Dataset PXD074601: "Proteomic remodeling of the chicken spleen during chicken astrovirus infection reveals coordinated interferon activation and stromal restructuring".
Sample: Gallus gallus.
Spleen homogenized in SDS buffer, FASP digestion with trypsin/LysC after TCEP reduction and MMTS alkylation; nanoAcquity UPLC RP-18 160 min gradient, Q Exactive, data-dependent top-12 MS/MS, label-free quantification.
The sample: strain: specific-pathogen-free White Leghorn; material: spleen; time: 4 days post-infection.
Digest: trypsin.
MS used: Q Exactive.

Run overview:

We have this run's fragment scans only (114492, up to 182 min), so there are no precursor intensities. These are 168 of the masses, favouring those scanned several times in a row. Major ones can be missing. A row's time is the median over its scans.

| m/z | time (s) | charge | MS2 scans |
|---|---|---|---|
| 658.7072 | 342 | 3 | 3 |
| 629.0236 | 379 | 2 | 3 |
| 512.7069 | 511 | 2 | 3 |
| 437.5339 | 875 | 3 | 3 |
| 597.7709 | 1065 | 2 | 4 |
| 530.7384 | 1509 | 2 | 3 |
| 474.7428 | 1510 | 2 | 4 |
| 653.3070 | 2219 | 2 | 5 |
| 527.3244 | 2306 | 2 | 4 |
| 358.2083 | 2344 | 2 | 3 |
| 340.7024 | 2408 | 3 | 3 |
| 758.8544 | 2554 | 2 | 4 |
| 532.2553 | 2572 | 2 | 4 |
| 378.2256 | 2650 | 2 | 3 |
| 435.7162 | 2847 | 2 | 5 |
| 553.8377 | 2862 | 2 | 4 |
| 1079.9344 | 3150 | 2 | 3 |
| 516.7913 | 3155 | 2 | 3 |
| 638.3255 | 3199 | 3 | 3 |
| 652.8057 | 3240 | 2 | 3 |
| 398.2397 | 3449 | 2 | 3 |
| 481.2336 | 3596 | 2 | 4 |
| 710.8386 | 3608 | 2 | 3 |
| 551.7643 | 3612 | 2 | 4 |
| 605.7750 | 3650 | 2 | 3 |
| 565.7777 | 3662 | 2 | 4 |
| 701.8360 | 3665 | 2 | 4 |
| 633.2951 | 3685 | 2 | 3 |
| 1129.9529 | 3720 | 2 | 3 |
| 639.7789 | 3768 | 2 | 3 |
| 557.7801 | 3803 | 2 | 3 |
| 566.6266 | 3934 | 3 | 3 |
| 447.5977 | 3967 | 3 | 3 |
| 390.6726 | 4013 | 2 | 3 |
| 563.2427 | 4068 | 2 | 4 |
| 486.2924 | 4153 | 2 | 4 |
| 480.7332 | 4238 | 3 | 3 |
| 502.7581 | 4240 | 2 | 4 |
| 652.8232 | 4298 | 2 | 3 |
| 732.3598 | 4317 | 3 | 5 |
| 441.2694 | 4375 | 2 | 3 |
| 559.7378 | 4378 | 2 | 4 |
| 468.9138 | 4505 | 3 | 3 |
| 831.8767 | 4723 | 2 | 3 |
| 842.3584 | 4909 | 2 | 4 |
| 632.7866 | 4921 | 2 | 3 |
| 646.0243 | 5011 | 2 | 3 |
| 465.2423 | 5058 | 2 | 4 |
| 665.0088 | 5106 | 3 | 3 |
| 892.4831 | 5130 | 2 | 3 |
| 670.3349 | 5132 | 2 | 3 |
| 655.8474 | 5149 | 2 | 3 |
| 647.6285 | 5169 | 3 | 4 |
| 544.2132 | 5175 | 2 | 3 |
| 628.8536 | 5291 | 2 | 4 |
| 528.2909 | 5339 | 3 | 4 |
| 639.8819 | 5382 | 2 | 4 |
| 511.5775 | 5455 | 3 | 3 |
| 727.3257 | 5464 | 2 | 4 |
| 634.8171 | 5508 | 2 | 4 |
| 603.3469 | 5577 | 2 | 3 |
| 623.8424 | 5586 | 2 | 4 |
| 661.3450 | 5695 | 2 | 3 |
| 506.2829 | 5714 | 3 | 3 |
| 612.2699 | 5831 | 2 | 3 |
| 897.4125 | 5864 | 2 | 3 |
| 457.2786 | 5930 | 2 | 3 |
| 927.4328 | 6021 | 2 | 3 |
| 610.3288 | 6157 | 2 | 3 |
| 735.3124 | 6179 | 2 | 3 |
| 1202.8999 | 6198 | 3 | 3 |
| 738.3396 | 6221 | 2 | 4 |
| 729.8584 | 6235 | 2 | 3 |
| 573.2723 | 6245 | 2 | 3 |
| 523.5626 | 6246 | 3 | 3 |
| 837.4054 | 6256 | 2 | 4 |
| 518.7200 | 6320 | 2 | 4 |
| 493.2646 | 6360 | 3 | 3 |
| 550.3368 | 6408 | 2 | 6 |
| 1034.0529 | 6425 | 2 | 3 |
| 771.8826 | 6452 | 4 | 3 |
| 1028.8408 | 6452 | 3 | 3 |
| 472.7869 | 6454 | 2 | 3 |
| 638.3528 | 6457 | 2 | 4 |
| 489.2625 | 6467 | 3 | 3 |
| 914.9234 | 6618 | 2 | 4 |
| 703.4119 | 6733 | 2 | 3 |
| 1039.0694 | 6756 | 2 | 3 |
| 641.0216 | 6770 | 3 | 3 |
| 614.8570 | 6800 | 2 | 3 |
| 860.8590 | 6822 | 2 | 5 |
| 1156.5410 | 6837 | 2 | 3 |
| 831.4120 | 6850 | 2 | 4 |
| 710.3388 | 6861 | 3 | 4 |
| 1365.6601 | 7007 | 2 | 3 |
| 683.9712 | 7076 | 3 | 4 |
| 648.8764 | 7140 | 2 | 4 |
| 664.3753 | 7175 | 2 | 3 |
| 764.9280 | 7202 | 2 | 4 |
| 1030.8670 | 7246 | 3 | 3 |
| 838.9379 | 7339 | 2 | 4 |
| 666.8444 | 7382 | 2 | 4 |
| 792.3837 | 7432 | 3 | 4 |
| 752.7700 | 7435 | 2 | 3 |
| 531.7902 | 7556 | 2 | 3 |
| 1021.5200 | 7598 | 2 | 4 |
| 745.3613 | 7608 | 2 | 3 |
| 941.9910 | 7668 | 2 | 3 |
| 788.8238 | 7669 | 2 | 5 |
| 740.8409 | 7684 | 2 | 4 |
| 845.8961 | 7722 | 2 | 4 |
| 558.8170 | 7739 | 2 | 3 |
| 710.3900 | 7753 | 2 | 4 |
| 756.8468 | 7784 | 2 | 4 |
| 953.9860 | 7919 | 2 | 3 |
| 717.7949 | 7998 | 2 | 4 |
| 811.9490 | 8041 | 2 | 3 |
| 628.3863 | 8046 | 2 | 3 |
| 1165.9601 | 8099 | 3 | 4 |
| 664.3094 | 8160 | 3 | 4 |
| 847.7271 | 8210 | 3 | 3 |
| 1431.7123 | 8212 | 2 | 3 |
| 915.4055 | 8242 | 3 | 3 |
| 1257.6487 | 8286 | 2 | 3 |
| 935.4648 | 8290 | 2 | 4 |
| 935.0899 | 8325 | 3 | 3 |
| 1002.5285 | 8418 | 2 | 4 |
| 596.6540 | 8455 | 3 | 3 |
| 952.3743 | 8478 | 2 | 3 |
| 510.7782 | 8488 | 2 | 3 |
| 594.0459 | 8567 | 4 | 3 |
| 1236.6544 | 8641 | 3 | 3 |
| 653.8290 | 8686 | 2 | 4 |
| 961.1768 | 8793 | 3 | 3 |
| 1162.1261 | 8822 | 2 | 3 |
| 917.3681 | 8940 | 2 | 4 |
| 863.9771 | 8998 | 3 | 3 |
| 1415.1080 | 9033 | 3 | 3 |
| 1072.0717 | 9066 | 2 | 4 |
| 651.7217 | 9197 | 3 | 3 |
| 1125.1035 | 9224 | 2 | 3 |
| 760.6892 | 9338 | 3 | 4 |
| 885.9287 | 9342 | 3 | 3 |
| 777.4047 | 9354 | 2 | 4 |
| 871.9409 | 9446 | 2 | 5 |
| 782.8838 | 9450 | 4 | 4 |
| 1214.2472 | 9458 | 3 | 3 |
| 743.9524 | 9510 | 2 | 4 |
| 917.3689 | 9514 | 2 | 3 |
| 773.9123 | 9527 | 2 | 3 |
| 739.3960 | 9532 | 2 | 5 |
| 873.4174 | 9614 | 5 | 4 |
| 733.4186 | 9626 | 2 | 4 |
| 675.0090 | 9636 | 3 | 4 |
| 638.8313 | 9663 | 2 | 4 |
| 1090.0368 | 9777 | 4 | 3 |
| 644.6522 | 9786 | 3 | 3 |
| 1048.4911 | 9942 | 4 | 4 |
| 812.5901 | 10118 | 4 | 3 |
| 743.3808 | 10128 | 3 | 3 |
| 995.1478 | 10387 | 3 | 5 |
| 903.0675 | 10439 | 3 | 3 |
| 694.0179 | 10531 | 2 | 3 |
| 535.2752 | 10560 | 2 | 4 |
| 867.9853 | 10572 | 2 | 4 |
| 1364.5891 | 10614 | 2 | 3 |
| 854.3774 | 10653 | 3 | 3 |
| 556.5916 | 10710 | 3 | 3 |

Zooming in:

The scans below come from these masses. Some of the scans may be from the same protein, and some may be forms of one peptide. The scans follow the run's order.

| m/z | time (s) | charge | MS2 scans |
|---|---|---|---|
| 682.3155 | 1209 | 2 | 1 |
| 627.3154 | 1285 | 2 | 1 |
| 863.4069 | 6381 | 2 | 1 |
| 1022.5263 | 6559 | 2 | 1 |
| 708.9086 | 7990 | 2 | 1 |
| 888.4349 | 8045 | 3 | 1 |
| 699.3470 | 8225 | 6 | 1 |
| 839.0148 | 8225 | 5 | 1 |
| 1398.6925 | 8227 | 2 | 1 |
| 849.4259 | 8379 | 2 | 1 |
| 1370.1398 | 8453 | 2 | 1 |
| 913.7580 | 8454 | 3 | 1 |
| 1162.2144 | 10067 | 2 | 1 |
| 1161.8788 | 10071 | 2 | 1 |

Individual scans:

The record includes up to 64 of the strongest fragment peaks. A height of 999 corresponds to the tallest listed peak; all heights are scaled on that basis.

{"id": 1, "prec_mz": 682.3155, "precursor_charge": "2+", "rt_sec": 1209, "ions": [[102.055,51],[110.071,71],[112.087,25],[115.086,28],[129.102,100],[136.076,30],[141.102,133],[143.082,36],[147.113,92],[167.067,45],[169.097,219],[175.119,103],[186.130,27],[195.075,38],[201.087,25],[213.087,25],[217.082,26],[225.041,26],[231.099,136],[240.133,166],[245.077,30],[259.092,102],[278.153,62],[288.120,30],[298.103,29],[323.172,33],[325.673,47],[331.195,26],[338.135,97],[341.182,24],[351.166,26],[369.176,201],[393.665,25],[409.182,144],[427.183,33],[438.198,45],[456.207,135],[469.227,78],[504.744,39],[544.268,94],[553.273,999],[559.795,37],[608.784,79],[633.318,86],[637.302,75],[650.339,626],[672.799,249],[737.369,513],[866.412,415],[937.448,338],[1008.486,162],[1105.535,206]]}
ID: EEPAAESPPSHGR (confidence 99%)
Explained peaks:
650.339: y6
737.369: y7
866.412: y8
937.448: y9
169.097: int. PA
1105.535: y11
369.176: int. EPAA
240.133: int. PAA
1008.486: y10
231.099: a2
456.207: int. PAAES
141.102: int. PA-CO
175.119: y1
259.092: b2
338.135: b3-H2O
544.268: y11-H2O^2+
633.318: y6-NH3
608.784: y12-H2O^2+
469.227: y9^2+
110.071: H immonium
102.055: a1
325.673: y6^2+
504.744: y10^2+
143.082: int. AA
427.183: b4
288.120: int. AES
115.086: int. AA-CO
217.082: int. ES
201.087: int. AE
112.087: R-NH3 immonium

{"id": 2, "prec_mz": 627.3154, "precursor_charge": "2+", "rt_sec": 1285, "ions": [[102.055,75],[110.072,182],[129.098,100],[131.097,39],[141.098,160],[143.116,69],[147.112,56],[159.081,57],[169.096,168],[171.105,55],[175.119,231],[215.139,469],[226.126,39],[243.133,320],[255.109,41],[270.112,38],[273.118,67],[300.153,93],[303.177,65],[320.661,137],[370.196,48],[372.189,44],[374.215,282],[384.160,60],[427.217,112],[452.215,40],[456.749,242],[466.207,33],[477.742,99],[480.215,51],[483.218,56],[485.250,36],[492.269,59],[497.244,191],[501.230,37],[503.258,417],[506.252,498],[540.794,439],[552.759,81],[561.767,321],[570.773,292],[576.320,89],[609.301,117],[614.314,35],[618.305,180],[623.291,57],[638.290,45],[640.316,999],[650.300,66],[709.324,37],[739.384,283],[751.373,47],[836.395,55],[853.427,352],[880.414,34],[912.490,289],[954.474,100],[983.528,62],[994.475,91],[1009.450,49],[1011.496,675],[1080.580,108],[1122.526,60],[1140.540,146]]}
ID: LEGTNVHEAQR (confidence 99%)
Explained peaks:
640.316: y5
1011.496: y9
506.252: y9^2+
215.139: a2
503.258: y4
853.427: y7
561.767: y10-H2O^2+
243.133: b2
570.773: y10^2+
739.384: y6
374.215: y3
175.119: y1
110.072: H immonium
618.305: precursor-H2O^2+
1140.540: y10
320.661: y5^2+
427.217: y7^2+
954.474: y8
477.742: y8^2+
300.153: b3
994.475: y9-NH3
102.055: E immonium
273.118: int. GTN
303.177: y2
1122.526: y10-H2O
623.291: y5-NH3
836.395: y7-NH3
370.196: y6^2+
751.373: b7
372.189: int. GTNV
255.109: int. GTN-H2O
485.250: y4-H2O
614.314: b6
880.414: b8
466.207: int. HEAQ

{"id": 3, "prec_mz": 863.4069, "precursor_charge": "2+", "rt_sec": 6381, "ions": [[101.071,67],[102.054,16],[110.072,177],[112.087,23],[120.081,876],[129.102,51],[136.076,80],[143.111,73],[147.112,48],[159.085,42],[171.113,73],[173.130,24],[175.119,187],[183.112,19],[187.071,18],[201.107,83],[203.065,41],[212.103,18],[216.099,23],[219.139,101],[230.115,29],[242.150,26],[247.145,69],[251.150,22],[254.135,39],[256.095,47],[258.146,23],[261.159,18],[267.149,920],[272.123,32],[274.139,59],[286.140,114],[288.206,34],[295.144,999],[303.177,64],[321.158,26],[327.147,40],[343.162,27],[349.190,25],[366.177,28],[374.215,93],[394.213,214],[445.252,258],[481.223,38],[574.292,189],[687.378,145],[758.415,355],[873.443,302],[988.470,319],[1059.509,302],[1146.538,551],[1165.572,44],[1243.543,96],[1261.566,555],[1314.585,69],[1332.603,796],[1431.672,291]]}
ID: FFVADSADDALEAAQR (confidence 99%)
Explained peaks:
295.144: b2
267.149: a2
120.081: F immonium
1332.603: y13
1261.566: y12
1146.538: y11
758.415: y7
988.470: y9
873.443: y8
1059.509: y10
1431.672: y14
445.252: y4
394.213: b3
574.292: y5
175.119: y1
687.378: y6
286.140: int. VAD
374.215: y3
171.113: int. VA
1314.585: y13-H2O
247.145: int. FV
101.071: Q immonium
303.177: y2
203.065: int. DS
272.123: int. EAA
112.087: R-NH3 immonium
187.071: int. AD
102.054: E immonium

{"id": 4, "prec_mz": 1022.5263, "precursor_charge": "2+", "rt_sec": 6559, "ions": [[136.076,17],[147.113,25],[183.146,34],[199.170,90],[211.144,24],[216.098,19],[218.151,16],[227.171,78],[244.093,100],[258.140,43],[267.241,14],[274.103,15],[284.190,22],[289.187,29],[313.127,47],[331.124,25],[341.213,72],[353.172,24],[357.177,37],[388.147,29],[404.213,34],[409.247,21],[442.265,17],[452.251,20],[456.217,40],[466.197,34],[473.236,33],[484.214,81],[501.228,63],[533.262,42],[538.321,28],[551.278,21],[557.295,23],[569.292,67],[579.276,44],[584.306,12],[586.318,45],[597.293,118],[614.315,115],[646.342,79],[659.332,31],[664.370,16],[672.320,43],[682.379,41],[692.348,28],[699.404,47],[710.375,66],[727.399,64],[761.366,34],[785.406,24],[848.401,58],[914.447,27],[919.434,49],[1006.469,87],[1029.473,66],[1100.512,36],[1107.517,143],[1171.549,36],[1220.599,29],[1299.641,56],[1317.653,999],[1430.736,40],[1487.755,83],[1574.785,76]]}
ID: ILNESGLPITSASDLEDAAK (confidence 99%)
Explained peaks:
1317.653: y13
1107.517: y11
597.293: b6-NH3
614.315: b6
244.093: int. NE
1006.469: y10
1487.755: y15
646.342: y6
1574.785: y16
710.375: b7-NH3
727.399: b7
848.401: y8
1299.641: y13-H2O
919.434: y9
699.404: a7
586.318: a6
533.262: y5
1430.736: y14
357.177: int. LNE
404.213: y4
761.366: y7
659.332: y13^2+
289.187: y3
1220.599: y12
388.147: int. NESG
331.124: int. NES
147.113: y1
211.144: int. LP
557.295: b5
452.251: b4-H2O
216.098: int. NE-CO
218.151: y2
274.103: int. ESG

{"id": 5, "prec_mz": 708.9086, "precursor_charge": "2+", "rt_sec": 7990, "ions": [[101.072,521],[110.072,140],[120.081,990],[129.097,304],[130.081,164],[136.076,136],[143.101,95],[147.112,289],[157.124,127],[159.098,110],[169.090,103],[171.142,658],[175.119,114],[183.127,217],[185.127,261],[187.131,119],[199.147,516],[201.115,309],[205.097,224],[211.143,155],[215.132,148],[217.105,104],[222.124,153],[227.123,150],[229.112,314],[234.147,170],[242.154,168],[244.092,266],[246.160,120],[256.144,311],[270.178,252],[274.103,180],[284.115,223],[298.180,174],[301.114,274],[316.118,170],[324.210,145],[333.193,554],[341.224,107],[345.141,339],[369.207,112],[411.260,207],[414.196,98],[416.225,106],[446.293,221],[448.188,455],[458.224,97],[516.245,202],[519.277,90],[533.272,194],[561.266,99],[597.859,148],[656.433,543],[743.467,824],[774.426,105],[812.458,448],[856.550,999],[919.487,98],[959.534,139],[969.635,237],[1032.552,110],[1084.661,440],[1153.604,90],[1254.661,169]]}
ID: FGQDIISPLLSVK (confidence 99%)
Explained peaks:
856.550: y8
120.081: F immonium
743.467: y7
656.433: y6
101.072: Q immonium
448.188: b4
1084.661: y10
147.112: y1
301.114: int. GQD
969.635: y9
205.097: b2
446.293: y4
411.260: int. IISP
533.272: a5
597.859: y11-H2O^2+
561.266: b5
414.196: int. GQDI

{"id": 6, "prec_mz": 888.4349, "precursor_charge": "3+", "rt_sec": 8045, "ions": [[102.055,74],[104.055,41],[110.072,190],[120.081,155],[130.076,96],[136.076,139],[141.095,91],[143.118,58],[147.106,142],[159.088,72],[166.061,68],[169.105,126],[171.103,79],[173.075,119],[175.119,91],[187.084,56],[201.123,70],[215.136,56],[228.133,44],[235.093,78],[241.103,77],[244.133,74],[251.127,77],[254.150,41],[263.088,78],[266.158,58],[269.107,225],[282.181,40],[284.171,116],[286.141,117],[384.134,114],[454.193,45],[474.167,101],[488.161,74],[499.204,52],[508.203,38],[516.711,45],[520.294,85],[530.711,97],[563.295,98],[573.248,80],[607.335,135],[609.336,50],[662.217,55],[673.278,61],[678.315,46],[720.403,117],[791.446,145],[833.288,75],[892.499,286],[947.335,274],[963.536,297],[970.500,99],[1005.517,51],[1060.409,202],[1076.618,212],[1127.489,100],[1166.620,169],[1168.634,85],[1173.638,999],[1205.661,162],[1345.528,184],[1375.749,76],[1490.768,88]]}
ID: MHDYDGNNLLDGLELATAISHVHK (confidence 99%)
Explained peaks:
963.536: y9
892.499: y8
947.335: b8
269.107: b2
1076.618: y10
1060.409: b9
110.072: H immonium
1345.528: b12
1205.661: y11
791.446: y7
136.076: Y immonium
607.335: y5
720.403: y6
286.141: int. LDG
284.171: y2
384.134: b3
474.167: b8^2+
530.711: b9^2+
1490.768: y14
520.294: y4
1375.749: y13
833.288: b7
102.055: E immonium
201.123: int. IS
673.278: b12^2+
662.217: b5
228.133: int. NL
104.055: M immonium

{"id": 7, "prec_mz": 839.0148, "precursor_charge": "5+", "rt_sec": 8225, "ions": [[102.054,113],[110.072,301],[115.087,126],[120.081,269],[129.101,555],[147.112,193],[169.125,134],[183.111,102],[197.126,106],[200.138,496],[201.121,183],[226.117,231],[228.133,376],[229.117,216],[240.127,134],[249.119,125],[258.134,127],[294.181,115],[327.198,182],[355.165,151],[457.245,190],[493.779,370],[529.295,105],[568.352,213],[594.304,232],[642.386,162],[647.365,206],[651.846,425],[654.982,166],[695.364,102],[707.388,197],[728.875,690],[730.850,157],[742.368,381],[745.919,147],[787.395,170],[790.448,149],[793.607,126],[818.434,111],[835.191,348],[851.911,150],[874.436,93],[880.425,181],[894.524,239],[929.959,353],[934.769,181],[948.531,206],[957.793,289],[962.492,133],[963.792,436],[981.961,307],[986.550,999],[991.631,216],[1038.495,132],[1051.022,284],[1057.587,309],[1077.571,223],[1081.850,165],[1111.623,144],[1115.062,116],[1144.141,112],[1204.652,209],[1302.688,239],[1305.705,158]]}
ID: NLVQDKDHIMEHLEGVIEKPESEMSPQELQLHYFK (confidence 99%)
Explained peaks:
129.101: y1-H2O
200.138: a2
963.792: b25^3+
651.846: y10^2+
228.133: b2
929.959: b16^2+
981.961: y16^2+
110.072: H immonium
1051.022: b18^2+
120.081: F immonium
1302.688: y10
594.304: y4
226.117: int. PQ
1077.571: y8
948.531: y7
707.388: y5
147.112: y1
457.245: y3
327.198: b3
880.425: b15^2+
787.395: b13^2+
654.982: y16^3+
1081.850: b28^3+
730.850: b12^2+
851.911: b14^2+
1115.062: b19^2+
294.181: y2
102.054: E immonium
695.364: y11^2+
Likely co-fragmented peptide: VETGVLKPGMVVTFAPVNVTTEVK, 3+, precursor 839.13. Ions: b2 229.117, y9 986.550, y10 1057.587, b11 1111.623, y11 1204.652, y12 1305.705

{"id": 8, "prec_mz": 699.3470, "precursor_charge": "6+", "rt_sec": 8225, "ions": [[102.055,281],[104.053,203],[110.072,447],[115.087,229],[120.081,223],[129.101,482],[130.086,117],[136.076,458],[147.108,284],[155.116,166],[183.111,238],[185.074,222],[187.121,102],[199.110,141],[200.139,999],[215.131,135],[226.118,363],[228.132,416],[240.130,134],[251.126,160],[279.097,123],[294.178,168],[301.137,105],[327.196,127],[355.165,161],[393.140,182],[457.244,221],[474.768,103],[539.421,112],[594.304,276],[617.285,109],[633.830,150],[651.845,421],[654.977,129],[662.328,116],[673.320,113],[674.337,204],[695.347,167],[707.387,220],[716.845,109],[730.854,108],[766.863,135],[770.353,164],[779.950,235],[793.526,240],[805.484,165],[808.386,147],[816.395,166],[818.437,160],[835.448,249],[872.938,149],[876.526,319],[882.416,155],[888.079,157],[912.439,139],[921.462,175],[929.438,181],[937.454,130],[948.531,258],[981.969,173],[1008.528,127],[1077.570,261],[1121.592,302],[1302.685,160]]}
Same neutral mass as scan 7, in a different charge state and at about the same time. The peaks in common include scan 7's y4, y5, y7, y8, y10, y10^2+, y16^2+ and y16^3+.
ID: NLVQDKDHIMEHLEGVIEKPESEMSPQELQLHYFK (confidence 90%)
Explained peaks:
200.139: a2
129.101: y1-H2O
136.076: Y immonium
110.072: H immonium
651.845: y10^2+
228.132: b2
226.118: int. PQ
102.055: E immonium
594.304: y4
1077.570: y8
948.531: y7
835.448: y6
120.081: F immonium
457.244: y3
707.387: y5
104.053: M immonium
981.969: y16^2+
294.178: y2
816.395: y13-H2O^2+
1302.685: y10
654.977: y16^3+
130.086: y1-NH3
662.328: b11^2+
730.854: b12^2+
474.768: y7^2+

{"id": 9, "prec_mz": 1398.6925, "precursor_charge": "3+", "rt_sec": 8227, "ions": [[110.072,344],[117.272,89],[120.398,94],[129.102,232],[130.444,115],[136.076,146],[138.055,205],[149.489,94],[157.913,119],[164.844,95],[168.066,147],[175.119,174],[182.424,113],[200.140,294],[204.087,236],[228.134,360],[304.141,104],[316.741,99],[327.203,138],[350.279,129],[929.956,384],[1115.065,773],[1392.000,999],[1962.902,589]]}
ID: NLVQDKDHIMEHLEGVIEKPESEMSPQELQLHYFK isolated at M+3 (confidence 60%)
Explained peaks:
1392.000: precursor-NH3^3+
1115.065: b19^2+
1962.902: y16
929.956: b16^2+
228.134: b2
110.072: H immonium
200.140: a2
129.102: y1-H2O
136.076: Y immonium
327.203: b3

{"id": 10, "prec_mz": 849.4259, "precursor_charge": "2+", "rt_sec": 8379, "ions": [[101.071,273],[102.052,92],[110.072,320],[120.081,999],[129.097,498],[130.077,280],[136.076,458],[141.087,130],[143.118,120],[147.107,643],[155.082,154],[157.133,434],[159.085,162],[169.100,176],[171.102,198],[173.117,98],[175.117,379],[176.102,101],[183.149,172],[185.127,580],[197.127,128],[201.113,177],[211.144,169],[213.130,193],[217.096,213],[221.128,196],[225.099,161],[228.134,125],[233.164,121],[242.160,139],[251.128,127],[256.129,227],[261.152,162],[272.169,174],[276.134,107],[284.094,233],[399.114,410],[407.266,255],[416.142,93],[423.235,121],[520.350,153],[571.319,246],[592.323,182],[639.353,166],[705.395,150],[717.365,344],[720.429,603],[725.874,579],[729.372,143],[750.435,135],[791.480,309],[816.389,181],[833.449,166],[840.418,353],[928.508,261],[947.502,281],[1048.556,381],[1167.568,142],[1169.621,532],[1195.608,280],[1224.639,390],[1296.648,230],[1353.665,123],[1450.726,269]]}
ID: ALTDAGC(mmts)NLAPLSYIK isolated at M+2 (confidence 30%); alternatively QGDDLGSQFTEIFIK (confidence 25%); alternatively ALTDAGC(mmts)N(deam)LAPLSYIK isolated at M+1 (confidence 10%)
Explained peaks (top candidate):
720.429: y6
185.127: b2
136.076: Y immonium
157.133: a2
791.480: y7
1167.568: y10

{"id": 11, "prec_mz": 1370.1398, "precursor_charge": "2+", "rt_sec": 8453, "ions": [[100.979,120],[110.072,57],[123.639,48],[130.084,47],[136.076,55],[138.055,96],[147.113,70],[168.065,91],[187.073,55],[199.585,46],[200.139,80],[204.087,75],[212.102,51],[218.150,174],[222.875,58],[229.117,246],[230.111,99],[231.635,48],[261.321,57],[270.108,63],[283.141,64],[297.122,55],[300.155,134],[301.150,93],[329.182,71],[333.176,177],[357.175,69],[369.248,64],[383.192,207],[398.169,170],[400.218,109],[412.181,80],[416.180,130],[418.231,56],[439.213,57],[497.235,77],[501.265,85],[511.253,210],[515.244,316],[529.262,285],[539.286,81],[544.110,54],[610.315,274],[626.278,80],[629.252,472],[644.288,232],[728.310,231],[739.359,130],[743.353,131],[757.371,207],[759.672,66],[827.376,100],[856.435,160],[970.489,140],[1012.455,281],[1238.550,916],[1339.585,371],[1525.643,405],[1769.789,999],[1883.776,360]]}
ID: IDATQVEVNPFGETPEGQVVC(mmts)FDAK (confidence 99%)
Explained peaks:
1769.789: y16
1238.550: y11
1525.643: y14
1339.585: y12
529.262: b5
1012.455: y9
610.315: b6-H2O
229.117: b2
728.310: y6
511.253: b5-H2O
383.192: b4-H2O
757.371: b7
333.176: y3
218.150: y2
856.435: b8
970.489: b9
300.155: b3
416.180: int. DATQ
739.359: b7-H2O
400.218: int. ATQV
827.376: y7
230.111: int. TQ
301.150: int. ATQ
501.265: a5
412.181: int. PEGQ
200.139: y2-H2O
329.182: int. TQV
147.113: y1
357.175: int. QVE
283.141: int. ATQ-H2O
187.073: int. DA
212.102: int. NP
130.084: y1-NH3

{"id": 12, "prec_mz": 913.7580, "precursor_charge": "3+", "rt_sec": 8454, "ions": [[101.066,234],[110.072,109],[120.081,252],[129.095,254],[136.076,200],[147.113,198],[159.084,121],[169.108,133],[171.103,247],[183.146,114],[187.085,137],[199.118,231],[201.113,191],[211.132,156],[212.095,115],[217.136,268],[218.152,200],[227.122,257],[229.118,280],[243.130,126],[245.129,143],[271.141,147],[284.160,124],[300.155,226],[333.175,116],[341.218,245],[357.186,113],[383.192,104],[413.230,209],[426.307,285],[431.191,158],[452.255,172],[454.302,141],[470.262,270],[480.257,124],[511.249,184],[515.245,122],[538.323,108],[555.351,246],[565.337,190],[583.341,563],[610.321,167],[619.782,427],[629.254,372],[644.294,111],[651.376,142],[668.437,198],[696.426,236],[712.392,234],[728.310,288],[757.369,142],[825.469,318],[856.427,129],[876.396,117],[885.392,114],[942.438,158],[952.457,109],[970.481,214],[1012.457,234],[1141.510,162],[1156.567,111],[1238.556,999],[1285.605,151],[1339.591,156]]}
The same neutral mass as scan 11, at another charge and at about the same time. Recurring here: that scan's b9, y1, y2, y3, y6, y9, y11 and y12.
ID: IDATQVEVNPFGETPEGQVVC(mmts)FDAK (confidence 99%)
Explained peaks:
1238.556: y11
619.782: y11^2+
629.254: y5
728.310: y6
229.118: b2
120.081: F immonium
101.066: y2-NH3^2+
1012.457: y9
300.155: b3
970.481: b9
218.152: y2
147.113: y1
511.249: b5-H2O
610.321: b6-H2O
1141.510: y10
431.191: int. PFGE
1339.591: y12
245.129: int. PF
757.369: b7
856.427: b8
876.396: y16-H2O^2+
333.175: y3
885.392: y16^2+
952.457: b9-H2O
383.192: b4-H2O

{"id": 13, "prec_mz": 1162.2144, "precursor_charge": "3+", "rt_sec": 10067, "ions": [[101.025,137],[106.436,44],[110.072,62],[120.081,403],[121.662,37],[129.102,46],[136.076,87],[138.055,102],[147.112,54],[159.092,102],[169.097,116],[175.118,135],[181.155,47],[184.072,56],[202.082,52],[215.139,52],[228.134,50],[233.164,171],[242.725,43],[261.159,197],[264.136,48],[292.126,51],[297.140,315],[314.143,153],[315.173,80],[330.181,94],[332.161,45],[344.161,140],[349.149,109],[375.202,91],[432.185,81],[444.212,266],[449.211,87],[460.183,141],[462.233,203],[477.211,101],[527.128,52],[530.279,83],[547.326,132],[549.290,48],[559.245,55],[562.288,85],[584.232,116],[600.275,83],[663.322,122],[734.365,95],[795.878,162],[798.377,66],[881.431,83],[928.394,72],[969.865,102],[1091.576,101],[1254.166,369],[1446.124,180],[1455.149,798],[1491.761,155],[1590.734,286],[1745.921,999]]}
ID: FLNSLPTDASENNVC(mmts)DINPVHYLFATGTAEGK isolated at M+1 (confidence 90%)
Explained peaks:
1455.149: y27^2+
120.081: F immonium
462.233: b4
261.159: b2
233.164: a2
663.322: y7
734.365: y8
375.202: b3
136.076: Y immonium
562.288: y6
881.431: y9
110.072: H immonium
147.112: y1
129.102: y1-H2O

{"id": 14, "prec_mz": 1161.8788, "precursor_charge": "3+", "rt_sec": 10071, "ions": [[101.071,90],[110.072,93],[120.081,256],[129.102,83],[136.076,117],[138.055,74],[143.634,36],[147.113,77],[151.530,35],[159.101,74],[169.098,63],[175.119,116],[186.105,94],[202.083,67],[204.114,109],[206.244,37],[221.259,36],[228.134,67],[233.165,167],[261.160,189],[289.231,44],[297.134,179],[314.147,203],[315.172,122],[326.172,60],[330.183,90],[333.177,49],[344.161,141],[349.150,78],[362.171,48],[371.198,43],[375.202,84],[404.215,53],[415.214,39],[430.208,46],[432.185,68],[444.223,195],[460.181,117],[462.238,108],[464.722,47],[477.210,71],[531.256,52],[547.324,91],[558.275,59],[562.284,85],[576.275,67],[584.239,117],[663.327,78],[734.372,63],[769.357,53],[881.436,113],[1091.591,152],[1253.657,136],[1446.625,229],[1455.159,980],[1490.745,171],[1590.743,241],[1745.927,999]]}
ID: FLNSLPTDASENNVC(mmts)DINPVHYLFATGTAEGK (confidence 90%)
Explained peaks:
1455.159: y27^2+
120.081: F immonium
444.223: b4-H2O
261.160: b2
233.165: a2
136.076: Y immonium
881.436: y9
462.238: b4
110.072: H immonium
562.284: y6
375.202: b3
129.102: y1-H2O
663.327: y7
147.113: y1
202.083: int. NS
228.134: int. LN
734.372: y8
404.215: y4
333.177: y3

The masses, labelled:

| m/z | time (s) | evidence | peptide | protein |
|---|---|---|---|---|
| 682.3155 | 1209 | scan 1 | EEPAAESPPSHGR | MCFD2 |
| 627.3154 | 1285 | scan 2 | LEGTNVHEAQR | SUCLG2 |
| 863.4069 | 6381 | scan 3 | FFVADSADDALEAAQR | SUCLG2 |
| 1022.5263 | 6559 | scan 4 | ILNESGLPITSASDLEDAAK | SUCLG2 |
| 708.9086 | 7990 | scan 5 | FGQDIISPLLSVK | SCFD1 |
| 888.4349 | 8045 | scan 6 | MHDYDGNNLLDGLELATAISHVHK | MCFD2 |
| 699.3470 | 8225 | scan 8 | NLVQDKDHIMEHLEGVIEKPESEMSPQELQLHYFK | MCFD2 |
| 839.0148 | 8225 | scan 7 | NLVQDKDHIMEHLEGVIEKPESEMSPQELQLHYFK | MCFD2 |
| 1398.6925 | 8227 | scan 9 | NLVQDKDHIMEHLEGVIEKPESEMSPQELQLHYFK isolated at M+3 (uncertain) | MCFD2, if the peptide is right |
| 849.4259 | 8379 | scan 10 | ALTDAGC(mmts)NLAPLSYIK isolated at M+2 (only a guess) | SCFD1, if the peptide is right |
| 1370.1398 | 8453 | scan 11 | IDATQVEVNPFGETPEGQVVC(mmts)FDAK | SUCLG2 |
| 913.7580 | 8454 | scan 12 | IDATQVEVNPFGETPEGQVVC(mmts)FDAK | SUCLG2 |
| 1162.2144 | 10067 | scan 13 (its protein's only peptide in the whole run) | FLNSLPTDASENNVC(mmts)DINPVHYLFATGTAEGK isolated at M+1 | NOL10 (rests on one peptide) |
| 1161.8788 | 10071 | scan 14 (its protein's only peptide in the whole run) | FLNSLPTDASENNVC(mmts)DINPVHYLFATGTAEGK | NOL10 (rests on one peptide) |

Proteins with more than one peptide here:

- Scans 1, 6, 7 and 8: 3 peptides of Multiple coagulation factor deficiency 2 (MCFD2, Q5ZJB5). These scans cover residues 25-37 and 41-99 of its 143 residues. Scan 9 may belong here too.
- Scans 2, 3, 4, 11 and 12: 4 peptides of Succinate--CoA ligase [GDP-forming] subunit beta, mitochondrial (SUCLG2, Q5ZL37). These scans cover residues 59-74, 235-259 and 393-423 of its 432 residues.